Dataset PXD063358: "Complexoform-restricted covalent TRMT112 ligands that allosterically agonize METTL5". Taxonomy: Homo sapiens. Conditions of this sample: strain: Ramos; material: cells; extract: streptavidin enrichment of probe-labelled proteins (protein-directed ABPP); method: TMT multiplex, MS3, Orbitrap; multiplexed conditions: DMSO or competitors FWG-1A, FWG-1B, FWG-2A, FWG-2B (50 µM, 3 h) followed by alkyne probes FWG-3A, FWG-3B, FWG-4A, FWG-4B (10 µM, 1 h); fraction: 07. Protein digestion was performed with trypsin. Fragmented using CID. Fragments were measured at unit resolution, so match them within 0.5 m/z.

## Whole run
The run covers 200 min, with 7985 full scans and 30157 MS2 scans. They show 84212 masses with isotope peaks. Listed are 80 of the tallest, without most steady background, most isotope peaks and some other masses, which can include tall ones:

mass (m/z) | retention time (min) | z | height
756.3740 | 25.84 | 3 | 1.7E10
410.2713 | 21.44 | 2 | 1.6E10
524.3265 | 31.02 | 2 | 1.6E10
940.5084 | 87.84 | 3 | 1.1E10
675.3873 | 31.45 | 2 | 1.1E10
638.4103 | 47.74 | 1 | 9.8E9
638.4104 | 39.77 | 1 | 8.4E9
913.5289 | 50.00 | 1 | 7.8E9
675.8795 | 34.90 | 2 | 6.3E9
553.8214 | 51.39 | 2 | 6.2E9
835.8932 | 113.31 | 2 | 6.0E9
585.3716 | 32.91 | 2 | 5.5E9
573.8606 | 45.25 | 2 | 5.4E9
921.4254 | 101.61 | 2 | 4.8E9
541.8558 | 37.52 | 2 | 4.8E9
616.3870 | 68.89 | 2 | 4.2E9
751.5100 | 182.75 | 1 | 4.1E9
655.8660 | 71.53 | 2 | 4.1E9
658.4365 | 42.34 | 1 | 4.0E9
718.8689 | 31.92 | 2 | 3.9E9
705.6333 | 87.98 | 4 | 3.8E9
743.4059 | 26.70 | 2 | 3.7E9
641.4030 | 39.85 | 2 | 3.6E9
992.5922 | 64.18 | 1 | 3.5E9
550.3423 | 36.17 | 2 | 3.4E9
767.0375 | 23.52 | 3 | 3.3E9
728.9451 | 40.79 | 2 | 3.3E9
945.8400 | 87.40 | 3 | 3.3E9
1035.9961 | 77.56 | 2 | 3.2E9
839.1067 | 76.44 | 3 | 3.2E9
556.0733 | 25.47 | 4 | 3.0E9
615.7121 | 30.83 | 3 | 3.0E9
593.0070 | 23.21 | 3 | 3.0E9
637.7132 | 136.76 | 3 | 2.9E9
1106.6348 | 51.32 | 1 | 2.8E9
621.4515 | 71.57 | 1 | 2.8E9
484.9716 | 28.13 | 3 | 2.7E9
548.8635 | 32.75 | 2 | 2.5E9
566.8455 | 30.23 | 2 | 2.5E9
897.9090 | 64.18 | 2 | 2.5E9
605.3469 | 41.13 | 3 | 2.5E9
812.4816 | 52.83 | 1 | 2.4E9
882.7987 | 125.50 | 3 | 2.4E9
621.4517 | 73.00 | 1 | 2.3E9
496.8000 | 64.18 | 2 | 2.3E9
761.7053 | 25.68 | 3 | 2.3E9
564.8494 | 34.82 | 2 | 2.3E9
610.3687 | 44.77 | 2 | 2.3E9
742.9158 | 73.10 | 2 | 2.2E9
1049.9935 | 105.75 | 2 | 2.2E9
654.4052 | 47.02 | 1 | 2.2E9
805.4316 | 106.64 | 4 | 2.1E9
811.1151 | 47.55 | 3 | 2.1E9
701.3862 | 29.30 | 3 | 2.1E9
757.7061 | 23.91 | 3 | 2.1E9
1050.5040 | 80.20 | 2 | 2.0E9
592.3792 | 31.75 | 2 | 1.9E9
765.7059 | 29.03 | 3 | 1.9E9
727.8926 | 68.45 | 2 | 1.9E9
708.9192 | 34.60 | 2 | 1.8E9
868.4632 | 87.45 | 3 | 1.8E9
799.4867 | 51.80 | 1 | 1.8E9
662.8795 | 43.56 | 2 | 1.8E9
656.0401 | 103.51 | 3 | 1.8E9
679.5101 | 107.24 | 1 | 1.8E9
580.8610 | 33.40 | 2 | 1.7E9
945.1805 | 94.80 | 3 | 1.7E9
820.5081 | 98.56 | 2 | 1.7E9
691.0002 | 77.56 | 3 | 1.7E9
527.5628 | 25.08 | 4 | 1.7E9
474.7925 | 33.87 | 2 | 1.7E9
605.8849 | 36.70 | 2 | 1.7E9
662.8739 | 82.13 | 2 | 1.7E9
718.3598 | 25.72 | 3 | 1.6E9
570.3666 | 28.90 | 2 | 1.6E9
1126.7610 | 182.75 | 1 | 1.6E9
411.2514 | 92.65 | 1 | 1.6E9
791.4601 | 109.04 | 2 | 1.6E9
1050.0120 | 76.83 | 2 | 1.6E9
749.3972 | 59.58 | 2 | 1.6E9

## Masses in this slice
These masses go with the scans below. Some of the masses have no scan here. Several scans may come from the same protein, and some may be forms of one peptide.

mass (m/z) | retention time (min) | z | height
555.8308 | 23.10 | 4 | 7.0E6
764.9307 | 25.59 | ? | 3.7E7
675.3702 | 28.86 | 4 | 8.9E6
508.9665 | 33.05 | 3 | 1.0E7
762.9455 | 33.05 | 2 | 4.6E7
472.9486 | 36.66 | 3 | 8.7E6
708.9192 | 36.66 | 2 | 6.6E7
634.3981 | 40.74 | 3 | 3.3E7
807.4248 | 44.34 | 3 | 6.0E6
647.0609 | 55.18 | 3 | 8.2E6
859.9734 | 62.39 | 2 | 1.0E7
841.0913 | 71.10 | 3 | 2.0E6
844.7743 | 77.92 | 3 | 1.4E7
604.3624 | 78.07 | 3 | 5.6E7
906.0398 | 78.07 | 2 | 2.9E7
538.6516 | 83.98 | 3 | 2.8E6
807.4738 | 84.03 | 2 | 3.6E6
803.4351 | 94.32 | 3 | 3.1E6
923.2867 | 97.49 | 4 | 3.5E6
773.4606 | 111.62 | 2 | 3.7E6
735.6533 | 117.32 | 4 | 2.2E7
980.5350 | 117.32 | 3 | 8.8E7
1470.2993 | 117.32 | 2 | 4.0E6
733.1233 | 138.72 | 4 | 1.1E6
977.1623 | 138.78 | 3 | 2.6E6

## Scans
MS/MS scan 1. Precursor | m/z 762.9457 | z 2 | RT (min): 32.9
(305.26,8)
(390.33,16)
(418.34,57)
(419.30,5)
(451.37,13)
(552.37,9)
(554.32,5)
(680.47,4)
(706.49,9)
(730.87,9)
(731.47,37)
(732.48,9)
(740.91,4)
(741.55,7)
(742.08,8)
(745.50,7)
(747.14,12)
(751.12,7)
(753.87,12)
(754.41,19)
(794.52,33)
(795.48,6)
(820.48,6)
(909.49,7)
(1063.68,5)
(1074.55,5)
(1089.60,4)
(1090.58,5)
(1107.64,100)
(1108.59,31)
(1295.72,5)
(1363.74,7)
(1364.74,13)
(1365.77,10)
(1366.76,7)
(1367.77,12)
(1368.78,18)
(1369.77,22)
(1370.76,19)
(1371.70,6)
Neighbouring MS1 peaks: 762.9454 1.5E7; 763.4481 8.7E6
Rank 1: (+304.21)-LPTDNQTK(+304.21)
Reliability: 0.99
Labelled peaks: 390.33 [a_1]; 418.34 [b_1]; 419.30 [b_1 isotope]; 451.37 [y_1]; 552.37 [y_2]; 554.32 [y_7^2+]; 680.47 [y_3]; 731.47 [b_4]; 732.48 [b_4 isotope]; 753.87 [prec-H2O^2+]; 794.52 [y_4]; 795.48 [y_4 isotope]; 909.49 [y_5]; 1074.55 [b_7]; 1089.60 [y_7-H2O]; 1090.58 [y_7-NH3]; 1107.64 [y_7]; 1108.59 [y_7 isotope]

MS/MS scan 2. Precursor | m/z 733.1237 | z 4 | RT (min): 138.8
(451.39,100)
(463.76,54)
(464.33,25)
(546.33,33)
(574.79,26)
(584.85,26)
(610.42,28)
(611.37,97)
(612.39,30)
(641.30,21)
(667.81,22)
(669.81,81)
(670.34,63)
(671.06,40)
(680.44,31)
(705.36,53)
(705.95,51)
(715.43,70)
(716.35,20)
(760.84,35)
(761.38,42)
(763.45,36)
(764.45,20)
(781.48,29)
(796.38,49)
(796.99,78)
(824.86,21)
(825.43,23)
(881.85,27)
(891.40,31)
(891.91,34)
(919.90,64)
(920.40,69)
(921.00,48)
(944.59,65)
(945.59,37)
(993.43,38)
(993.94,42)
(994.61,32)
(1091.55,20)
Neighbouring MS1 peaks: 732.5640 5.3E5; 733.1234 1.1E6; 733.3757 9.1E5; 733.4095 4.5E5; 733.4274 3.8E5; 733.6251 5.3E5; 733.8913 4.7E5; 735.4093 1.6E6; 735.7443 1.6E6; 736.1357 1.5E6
Rank 1: (+304.21)-LYVTYFGGDEAAGLEADLEC(+57.02)K(+304.21)
Reliability: 0.99
Labelled peaks: 451.39 [y_1]; 584.85 [y_7^2+]; 611.37 [y_2]; 612.39 [y_2 isotope]; 641.30 [y_8^2+]; 680.44 [b_3]; 705.36 [y_10^2+]; 761.38 [b_11^2+]; 781.48 [b_4]; 796.38 [b_12^2+]; 824.86 [b_13^2+]; 881.85 [b_14^2+]; 891.91 [y_14^2+]; 920.40 [y_15^2+]; 944.59 [b_5]; 945.59 [b_5 isotope]; 993.94 [y_16^2+]; 1091.55 [b_6]

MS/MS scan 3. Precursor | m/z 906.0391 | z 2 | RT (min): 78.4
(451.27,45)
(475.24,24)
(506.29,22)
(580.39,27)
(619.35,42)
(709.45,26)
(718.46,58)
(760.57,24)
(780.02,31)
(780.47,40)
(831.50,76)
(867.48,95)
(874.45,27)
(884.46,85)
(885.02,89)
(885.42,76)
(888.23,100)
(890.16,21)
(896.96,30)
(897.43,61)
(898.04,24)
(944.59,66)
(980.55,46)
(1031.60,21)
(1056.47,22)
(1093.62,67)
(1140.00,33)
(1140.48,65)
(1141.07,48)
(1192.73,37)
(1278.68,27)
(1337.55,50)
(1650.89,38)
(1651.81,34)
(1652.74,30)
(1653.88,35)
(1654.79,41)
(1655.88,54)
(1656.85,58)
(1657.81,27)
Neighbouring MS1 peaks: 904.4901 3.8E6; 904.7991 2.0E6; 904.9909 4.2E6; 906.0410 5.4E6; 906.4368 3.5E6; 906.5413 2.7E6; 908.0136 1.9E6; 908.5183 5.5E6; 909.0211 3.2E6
Rank 1: (+304.21)-SNIVLLSAEEK(+304.21)
Reliability: 0.99
Labelled peaks: 451.27 [y_1]; 506.29 [b_2]; 580.39 [y_2]; 619.35 [b_3]; 709.45 [y_3]; 718.46 [b_4]; 780.47 [y_4]; 831.50 [b_5]; 867.48 [y_5]; 896.96 [prec-H2O^2+]; 944.59 [b_6]; 980.55 [y_6]; 1031.60 [b_7]; 1093.62 [y_7]; 1192.73 [y_8]

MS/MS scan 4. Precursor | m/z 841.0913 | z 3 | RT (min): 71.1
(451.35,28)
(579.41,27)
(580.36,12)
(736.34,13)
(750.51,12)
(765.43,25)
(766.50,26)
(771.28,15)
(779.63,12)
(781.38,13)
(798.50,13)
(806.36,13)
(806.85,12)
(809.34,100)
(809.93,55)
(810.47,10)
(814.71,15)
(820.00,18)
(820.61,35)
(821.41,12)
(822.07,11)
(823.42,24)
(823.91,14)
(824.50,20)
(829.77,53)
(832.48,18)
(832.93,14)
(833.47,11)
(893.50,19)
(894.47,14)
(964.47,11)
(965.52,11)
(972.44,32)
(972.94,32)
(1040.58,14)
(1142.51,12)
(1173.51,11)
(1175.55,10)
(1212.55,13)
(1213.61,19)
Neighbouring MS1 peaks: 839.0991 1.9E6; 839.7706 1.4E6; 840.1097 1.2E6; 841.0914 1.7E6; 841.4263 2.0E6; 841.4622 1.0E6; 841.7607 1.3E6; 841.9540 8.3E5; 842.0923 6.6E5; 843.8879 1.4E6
Rank 1: (+304.21)-FM(+15.99)VADDAAAGSGGSAQWQK(+304.21)
Reliability: 0.90
Labelled peaks: 451.35 [y_1]; 579.41 [y_2]; 580.36 [y_2 isotope]; 736.34 [b_13^2+]; 765.43 [y_3]; 779.63 [b_14^2+]; 893.50 [y_4]; 894.47 [y_4 isotope]; 964.47 [y_5]; 972.44 [b_17^2+]; 1212.55 [b_9]

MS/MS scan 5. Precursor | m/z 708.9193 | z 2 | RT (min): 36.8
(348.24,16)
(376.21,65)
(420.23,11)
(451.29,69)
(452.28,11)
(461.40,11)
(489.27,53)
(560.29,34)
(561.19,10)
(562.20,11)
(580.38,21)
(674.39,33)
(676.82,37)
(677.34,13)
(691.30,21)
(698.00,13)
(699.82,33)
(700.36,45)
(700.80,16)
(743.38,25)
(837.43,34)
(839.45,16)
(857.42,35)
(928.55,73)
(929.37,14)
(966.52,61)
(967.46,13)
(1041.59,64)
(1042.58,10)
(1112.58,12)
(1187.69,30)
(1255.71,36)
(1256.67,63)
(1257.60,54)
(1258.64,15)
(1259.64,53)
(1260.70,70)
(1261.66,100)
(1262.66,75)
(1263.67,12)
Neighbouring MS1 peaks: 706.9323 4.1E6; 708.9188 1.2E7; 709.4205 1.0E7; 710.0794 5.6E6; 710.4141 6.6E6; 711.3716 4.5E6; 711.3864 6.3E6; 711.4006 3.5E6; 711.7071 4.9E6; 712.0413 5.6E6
Rank 1: (+304.21)-AIANYEK(+304.21)
Reliability: 0.99
Labelled peaks: 348.24 [a_1]; 376.21 [b_1]; 420.23 [y_4-H2O^2+]; 451.29 [y_1]; 452.28 [y_1 isotope]; 461.40 [a_2]; 489.27 [b_2]; 560.29 [b_3]; 561.19 [b_3 isotope]; 580.38 [y_2]; 674.39 [b_4]; 700.36 [prec-H2O^2+]; 743.38 [y_3]; 837.43 [b_5]; 839.45 [y_4-H2O]; 857.42 [y_4]; 928.55 [y_5]; 929.37 [y_5 isotope]; 966.52 [b_6]; 967.46 [b_6 isotope]; 1041.59 [y_6]; 1042.58 [y_6 isotope]

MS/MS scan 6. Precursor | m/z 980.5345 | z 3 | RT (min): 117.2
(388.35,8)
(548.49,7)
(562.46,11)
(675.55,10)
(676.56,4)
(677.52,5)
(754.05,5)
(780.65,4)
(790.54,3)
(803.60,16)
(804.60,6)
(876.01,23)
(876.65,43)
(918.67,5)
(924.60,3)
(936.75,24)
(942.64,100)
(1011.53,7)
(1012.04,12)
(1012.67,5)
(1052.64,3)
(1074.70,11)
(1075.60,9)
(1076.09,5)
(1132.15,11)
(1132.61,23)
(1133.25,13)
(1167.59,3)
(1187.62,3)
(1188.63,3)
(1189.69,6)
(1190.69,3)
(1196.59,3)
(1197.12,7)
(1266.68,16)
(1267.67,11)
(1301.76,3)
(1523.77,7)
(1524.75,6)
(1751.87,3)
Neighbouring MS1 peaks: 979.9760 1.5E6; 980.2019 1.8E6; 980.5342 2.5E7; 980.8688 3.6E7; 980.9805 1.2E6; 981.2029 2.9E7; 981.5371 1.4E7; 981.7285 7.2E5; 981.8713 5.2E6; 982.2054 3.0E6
Rank 1: (+304.21)-GLQGTYQDVGSLNIGDVQLEK(+304.21)P
Reliability: 0.99
Labelled peaks: 548.49 [y_2]; 677.52 [y_3]; 790.54 [y_4]; 876.01 [b_14^2+]; 918.67 [y_5]; 924.60 [b_6]; 1011.53 [b_17^2+]; 1052.64 [b_7]; 1167.59 [b_8]; 1187.62 [b_20-H2O^2+]; 1189.69 [y_8]; 1190.69 [y_8 isotope]; 1197.12 [b_20^2+]; 1266.68 [b_9]; 1267.67 [b_9 isotope]; 1523.77 [b_12]; 1524.75 [b_12 isotope]

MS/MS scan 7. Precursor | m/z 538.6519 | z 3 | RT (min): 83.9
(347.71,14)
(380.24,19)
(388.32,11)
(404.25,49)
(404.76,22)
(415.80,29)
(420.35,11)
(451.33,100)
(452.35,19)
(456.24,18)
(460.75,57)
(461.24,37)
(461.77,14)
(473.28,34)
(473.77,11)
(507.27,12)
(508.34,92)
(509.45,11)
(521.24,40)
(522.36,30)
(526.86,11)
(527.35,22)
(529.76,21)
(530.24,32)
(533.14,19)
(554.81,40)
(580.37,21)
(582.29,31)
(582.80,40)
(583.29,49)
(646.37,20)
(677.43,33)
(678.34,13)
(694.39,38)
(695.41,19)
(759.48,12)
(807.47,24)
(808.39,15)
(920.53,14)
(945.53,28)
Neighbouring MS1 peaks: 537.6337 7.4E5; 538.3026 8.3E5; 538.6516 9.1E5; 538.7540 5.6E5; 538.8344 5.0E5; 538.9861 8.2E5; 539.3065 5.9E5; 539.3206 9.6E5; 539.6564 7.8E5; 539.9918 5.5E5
Rank 1: (+304.21)-LM(+15.99)ELLNEK(+304.21)
Reliability: 0.95
Labelled peaks: 347.71 [y_3^2+ or b_3^2+]; 404.25 [y_4^2+ or b_4^2+]; 451.33 [y_1]; 452.35 [y_1 isotope]; 460.75 [y_5^2+ or b_5^2+]; 580.37 [y_2]; 582.80 [b_7^2+]; 694.39 [y_3 or b_3]; 807.47 [y_4 or b_4]; 920.53 [b_5 or y_5]

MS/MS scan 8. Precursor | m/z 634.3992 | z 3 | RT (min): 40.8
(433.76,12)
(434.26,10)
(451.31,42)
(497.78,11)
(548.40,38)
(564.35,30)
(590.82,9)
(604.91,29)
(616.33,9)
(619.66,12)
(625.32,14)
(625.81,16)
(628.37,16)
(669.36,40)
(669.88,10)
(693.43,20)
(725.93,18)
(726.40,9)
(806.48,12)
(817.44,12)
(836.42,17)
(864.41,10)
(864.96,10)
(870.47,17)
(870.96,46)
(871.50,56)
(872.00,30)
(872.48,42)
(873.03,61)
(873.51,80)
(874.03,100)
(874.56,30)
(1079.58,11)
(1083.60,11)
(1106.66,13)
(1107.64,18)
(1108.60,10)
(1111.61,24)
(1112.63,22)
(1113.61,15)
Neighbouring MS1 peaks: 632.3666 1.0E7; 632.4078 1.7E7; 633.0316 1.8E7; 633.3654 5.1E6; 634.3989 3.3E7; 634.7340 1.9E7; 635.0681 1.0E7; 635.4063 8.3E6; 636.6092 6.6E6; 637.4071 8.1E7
Rank 1: (+304.21)-K(+304.21)EQTIEIK(+304.21)
Reliability: 0.99
Labelled peaks: 433.76 [b_2^2+]; 451.31 [y_1]; 497.78 [b_3^2+]; 548.40 [b_4^2+]; 564.35 [y_2]; 604.91 [b_5^2+]; 669.36 [b_6^2+]; 693.43 [y_3]; 725.93 [b_7^2+]; 806.48 [y_4]

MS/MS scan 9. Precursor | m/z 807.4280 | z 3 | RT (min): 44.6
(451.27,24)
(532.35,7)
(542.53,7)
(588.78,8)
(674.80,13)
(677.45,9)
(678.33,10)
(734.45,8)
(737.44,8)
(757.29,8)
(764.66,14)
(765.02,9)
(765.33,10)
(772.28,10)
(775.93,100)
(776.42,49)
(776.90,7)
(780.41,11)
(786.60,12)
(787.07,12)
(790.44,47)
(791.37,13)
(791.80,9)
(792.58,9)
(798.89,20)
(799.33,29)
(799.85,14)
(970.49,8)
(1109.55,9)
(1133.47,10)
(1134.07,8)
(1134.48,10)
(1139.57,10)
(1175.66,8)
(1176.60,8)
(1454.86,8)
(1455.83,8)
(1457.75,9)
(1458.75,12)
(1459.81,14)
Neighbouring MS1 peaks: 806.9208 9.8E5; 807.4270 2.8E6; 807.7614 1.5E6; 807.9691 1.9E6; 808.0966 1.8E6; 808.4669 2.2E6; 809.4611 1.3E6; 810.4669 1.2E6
Rank 1: (+304.21)-SEGLSMAQHPGLSSGPEK(+304.21)
Reliability: 0.90
Labelled peaks: 451.27 [y_1]; 588.78 [y_9^2+]; 677.45 [y_3]; 734.45 [y_4]; 757.29 [b_12^2+]; 791.80 [b_13-H2O^2+ or b_13-NH3^2+]; 1175.66 [y_9]

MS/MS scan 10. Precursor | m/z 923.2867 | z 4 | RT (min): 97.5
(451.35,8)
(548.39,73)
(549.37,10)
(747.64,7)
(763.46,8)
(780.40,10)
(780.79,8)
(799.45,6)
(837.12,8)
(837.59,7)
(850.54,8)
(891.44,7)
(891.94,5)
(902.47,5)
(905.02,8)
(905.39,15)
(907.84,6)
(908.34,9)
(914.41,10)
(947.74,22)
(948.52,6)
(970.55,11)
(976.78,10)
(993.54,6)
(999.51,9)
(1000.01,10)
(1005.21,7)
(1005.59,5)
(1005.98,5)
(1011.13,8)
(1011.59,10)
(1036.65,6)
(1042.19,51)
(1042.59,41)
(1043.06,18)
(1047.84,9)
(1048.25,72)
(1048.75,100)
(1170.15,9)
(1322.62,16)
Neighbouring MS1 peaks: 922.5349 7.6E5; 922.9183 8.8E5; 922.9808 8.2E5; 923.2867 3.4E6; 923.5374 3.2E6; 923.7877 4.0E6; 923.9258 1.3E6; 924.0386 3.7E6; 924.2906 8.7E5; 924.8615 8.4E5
Rank 1: (+304.21)-K(+304.21)EQTIEIK(+304.21)EEVVGLTETSSQPK(+304.21)
Reliability: 0.90
Labelled peaks: 451.35 [y_1]; 548.39 [y_2]; 549.37 [y_2 isotope]; 763.46 [y_4]; 780.79 [b_12^3+]; 850.54 [y_5]; 947.74 [b_17^3+]; 976.78 [b_18^3+ or b_3-H2O]; 1048.75 [b_20^3+]; 1170.15 [b_12^2+]

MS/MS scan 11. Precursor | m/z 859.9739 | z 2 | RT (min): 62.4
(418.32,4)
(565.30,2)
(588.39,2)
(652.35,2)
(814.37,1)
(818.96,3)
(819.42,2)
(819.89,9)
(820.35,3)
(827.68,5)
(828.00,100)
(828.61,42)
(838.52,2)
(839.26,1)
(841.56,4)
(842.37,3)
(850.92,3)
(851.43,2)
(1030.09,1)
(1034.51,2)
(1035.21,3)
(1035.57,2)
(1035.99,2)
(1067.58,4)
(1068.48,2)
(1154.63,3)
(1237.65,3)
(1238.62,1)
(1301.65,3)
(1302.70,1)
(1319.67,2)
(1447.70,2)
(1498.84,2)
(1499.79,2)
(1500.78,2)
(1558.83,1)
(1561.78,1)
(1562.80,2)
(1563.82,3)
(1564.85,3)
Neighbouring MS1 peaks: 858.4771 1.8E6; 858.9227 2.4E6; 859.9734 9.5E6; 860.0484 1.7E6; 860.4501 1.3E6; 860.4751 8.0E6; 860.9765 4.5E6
Rank 1: (+304.21)-LM(+15.99)SPENTLLQPR
Reliability: 0.90
Labelled peaks: 418.32 [b_1]; 565.30 [b_2]; 652.35 [b_3]; 841.56 [y_7]; 850.92 [prec-H2O^2+]; 1067.58 [y_9]; 1068.48 [y_9 isotope]; 1154.63 [y_10]

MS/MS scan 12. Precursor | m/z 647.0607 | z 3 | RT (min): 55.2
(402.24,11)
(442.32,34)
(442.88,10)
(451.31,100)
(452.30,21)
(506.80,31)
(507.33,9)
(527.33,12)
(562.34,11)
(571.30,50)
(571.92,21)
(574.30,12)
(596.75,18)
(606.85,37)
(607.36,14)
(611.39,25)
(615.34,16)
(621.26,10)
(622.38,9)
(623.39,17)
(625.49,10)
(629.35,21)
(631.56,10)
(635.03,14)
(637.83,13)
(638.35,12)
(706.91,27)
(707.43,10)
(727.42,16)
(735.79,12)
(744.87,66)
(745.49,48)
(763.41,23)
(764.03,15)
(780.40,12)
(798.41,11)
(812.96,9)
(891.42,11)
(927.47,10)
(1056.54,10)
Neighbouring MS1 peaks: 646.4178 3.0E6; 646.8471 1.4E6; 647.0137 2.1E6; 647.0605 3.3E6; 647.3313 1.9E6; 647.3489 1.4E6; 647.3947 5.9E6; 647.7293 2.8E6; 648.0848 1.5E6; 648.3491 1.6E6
Rank 1: SNIVLLSAEEK(+304.21)K(+304.21)
Reliability: 0.99
Labelled peaks: 442.32 [y_2^2+]; 451.31 [y_1]; 452.30 [y_1 isotope]; 506.80 [y_3^2+]; 527.33 [b_5]; 571.30 [y_4^2+]; 606.85 [y_5^2+]; 706.91 [y_7^2+]; 727.42 [b_7]; 744.87 [b_11^2+]; 763.41 [y_8^2+]; 798.41 [b_8]; 812.96 [y_9^2+]; 927.47 [b_9]; 1056.54 [b_10]

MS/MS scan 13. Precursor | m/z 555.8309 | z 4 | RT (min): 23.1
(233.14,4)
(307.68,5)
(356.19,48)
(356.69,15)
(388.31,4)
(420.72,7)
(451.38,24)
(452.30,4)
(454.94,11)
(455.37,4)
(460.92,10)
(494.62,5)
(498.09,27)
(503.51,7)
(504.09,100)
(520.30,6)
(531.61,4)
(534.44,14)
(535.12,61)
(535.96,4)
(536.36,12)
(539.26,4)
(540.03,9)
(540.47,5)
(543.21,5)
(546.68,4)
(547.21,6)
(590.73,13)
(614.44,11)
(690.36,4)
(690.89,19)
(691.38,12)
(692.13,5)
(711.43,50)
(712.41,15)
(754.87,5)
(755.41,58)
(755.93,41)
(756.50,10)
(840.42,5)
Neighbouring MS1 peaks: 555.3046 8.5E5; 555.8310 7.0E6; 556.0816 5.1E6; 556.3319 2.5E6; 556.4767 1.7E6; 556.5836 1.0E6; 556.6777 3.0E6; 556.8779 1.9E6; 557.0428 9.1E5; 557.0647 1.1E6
Rank 1: K(+304.21)K(+304.21)EGETVEPYK(+304.21)
Reliability: 0.70
Also possible: (+304.21)-KK(+304.21)EGETVEPYK(+304.21) (0.20)
Positional isomers that this scan does not fully resolve.
Labelled peaks (first sequence): 307.68 [y_2^2+]; 356.19 [y_3^2+]; 420.72 [y_4^2+]; 451.38 [y_1]; 452.30 [y_1 isotope]; 498.09 [b_3^2+]; 504.09 [b_8^3+]; 614.44 [y_2]; 690.89 [b_7^2+]; 711.43 [y_3]; 712.41 [y_3 isotope]; 755.41 [b_8^2+]; 840.42 [y_4]

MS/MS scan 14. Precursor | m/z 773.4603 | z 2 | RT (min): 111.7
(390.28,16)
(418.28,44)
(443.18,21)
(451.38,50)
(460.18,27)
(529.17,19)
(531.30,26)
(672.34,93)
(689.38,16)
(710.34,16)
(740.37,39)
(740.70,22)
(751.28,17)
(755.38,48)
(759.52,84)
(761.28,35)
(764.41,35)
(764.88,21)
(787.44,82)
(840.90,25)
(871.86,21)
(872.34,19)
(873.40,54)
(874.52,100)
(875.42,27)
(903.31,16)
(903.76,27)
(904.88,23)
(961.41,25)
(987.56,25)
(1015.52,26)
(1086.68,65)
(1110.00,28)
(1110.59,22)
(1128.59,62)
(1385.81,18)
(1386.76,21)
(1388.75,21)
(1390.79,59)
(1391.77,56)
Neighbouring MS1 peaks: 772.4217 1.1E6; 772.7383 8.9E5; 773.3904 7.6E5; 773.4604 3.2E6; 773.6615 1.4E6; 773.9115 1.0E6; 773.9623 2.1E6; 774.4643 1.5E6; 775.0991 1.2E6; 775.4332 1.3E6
Rank 1: (+304.21)-LLLDDLVPTSR
Reliability: 0.99
Labelled peaks: 390.28 [a_1]; 418.28 [b_1]; 443.18 [y_4-NH3]; 460.18 [y_4]; 531.30 [b_2]; 672.34 [y_6]; 759.52 [b_4]; 764.41 [prec-H2O^2+]; 787.44 [y_7]; 874.52 [b_5]; 875.42 [b_5 isotope]; 987.56 [b_6]; 1015.52 [y_9]; 1086.68 [b_7]; 1110.59 [y_10-H2O]; 1128.59 [y_10]

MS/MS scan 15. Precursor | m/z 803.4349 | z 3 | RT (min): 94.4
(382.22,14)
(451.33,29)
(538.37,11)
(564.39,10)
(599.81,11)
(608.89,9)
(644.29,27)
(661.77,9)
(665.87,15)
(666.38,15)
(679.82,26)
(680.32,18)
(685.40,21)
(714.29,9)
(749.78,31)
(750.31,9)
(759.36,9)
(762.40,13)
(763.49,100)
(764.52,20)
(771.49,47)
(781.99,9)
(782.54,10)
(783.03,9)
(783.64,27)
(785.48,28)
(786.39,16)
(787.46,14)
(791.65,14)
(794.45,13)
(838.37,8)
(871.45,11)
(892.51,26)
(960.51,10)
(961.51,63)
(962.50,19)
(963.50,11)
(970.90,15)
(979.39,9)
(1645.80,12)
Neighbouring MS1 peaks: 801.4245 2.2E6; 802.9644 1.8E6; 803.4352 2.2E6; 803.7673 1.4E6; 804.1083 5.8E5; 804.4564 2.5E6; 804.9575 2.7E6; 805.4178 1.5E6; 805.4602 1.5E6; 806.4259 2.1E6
Rank 1: (+304.21)-DWELLPSAAASAEPQSK(+304.21)
Reliability: 0.90
Labelled peaks: 382.22 [y_4^2+]; 451.33 [y_1]; 538.37 [y_2]; 599.81 [b_8-H2O^2+]; 608.89 [b_8^2+]; 644.29 [b_9^2+]; 666.38 [y_3]; 679.82 [b_10^2+]; 714.29 [b_11-H2O^2+]; 749.78 [b_12-H2O^2+]; 759.36 [b_12^2+]; 763.49 [y_4]; 764.52 [y_4 isotope]; 892.51 [y_5]; 961.51 [b_5]; 962.50 [b_5 isotope]; 963.50 [y_6]; 979.39 [b_16^2+]; 1645.80 [b_13]

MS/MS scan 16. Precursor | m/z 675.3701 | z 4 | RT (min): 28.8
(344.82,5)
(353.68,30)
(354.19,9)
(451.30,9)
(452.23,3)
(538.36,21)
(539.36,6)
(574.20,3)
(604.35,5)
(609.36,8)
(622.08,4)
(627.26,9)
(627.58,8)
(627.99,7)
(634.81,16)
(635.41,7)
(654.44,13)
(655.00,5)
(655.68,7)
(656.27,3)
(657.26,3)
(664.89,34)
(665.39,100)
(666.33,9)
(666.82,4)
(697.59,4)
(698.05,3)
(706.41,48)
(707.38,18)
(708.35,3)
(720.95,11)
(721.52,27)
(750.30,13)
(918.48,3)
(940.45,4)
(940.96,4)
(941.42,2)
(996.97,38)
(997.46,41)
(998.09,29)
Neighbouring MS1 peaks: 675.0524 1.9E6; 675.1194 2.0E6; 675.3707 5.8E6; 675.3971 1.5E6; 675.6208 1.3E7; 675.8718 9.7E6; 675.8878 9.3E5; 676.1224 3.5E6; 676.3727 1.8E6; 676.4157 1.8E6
Rank 1: (+304.21)-K(+304.21)PRPSEGDEDC(+57.02)LPASK(+304.21)
Reliability: 0.99
Labelled peaks: 353.68 [y_4^2+]; 451.30 [y_1]; 452.23 [y_1 isotope]; 538.36 [y_2]; 539.36 [y_2 isotope]; 609.36 [y_3]; 627.26 [b_11^3+]; 665.39 [b_12^3+]; 706.41 [y_4]; 707.38 [y_4 isotope]; 750.30 [b_15^3+]; 940.45 [b_11^2+]; 997.46 [b_12^2+]

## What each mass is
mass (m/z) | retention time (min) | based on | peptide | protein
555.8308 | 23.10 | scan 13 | K(+304.21)K(+304.21)EGETVEPYK(+304.21) (site uncertain) | DHX9
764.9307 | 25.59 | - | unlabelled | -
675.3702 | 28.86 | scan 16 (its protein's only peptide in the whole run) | (+304.21)-K(+304.21)PRPSEGDEDC(+57.02)LPASK(+304.21) | RPP30 (rests on one peptide)
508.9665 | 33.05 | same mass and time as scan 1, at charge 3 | (+304.21)-LPTDNQTK(+304.21) | NCF1B (or a close relative)
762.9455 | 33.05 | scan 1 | (+304.21)-LPTDNQTK(+304.21) | NCF1B (or a close relative)
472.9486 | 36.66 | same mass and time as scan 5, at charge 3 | (+304.21)-AIANYEK(+304.21) | NCF1B (or a close relative)
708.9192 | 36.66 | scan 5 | (+304.21)-AIANYEK(+304.21) | NCF1B (or a close relative)
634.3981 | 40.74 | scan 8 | (+304.21)-K(+304.21)EQTIEIK(+304.21) | MS4A1
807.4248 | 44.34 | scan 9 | (+304.21)-SEGLSMAQHPGLSSGPEK(+304.21) | MRM1
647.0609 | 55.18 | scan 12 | SNIVLLSAEEK(+304.21)K(+304.21) | MS4A1
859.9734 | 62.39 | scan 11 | (+304.21)-LM(+15.99)SPENTLLQPR | DEPTOR
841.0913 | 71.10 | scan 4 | (+304.21)-FM(+15.99)VADDAAAGSGGSAQWQK(+304.21) | SH2B2
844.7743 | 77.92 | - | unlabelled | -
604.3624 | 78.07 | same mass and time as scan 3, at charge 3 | (+304.21)-SNIVLLSAEEK(+304.21) | MS4A1
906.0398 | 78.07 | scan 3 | (+304.21)-SNIVLLSAEEK(+304.21) | MS4A1
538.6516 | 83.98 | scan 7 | (+304.21)-LM(+15.99)ELLNEK(+304.21) | DEPTOR
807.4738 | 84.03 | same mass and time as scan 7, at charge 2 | (+304.21)-LM(+15.99)ELLNEK(+304.21) | DEPTOR
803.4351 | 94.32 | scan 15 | (+304.21)-DWELLPSAAASAEPQSK(+304.21) | PRRC2A
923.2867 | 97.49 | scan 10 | (+304.21)-K(+304.21)EQTIEIK(+304.21)EEVVGLTETSSQPK(+304.21) | MS4A1
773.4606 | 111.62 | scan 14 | (+304.21)-LLLDDLVPTSR | MRM1
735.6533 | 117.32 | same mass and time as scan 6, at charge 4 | (+304.21)-GLQGTYQDVGSLNIGDVQLEK(+304.21)P | CD79A
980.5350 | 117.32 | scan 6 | (+304.21)-GLQGTYQDVGSLNIGDVQLEK(+304.21)P | CD79A
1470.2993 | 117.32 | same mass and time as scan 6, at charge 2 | (+304.21)-GLQGTYQDVGSLNIGDVQLEK(+304.21)P | CD79A
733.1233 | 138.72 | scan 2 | (+304.21)-LYVTYFGGDEAAGLEADLEC(+57.02)K(+304.21) | AARS1
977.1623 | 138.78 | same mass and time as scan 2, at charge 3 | (+304.21)-LYVTYFGGDEAAGLEADLEC(+57.02)K(+304.21) | AARS1

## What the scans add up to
- Scans 1 and 5: 2 peptides of Putative neutrophil cytosol factor 1B (NCF1B, A6NI72). These scans cover residues 128-135 and 164-170 of its 391 residues. Each could also come from a close relative.
- Scans 3, 8, 10 and 12: 4 peptides of B-lymphocyte antigen CD20 (MS4A1, P11836). These scans cover residues 225-257 of its 297 residues.
- Scans 7 and 11: 2 peptides of DEP domain-containing mTOR-interacting protein (DEPTOR, Q8TB45). These scans cover residues 143-154 and 227-234 of its 409 residues.
- Scans 9 and 14: 2 peptides of rRNA methyltransferase 1, mitochondrial (MRM1, Q6IN84). These scans cover residues 38-48 and 330-347 of its 353 residues.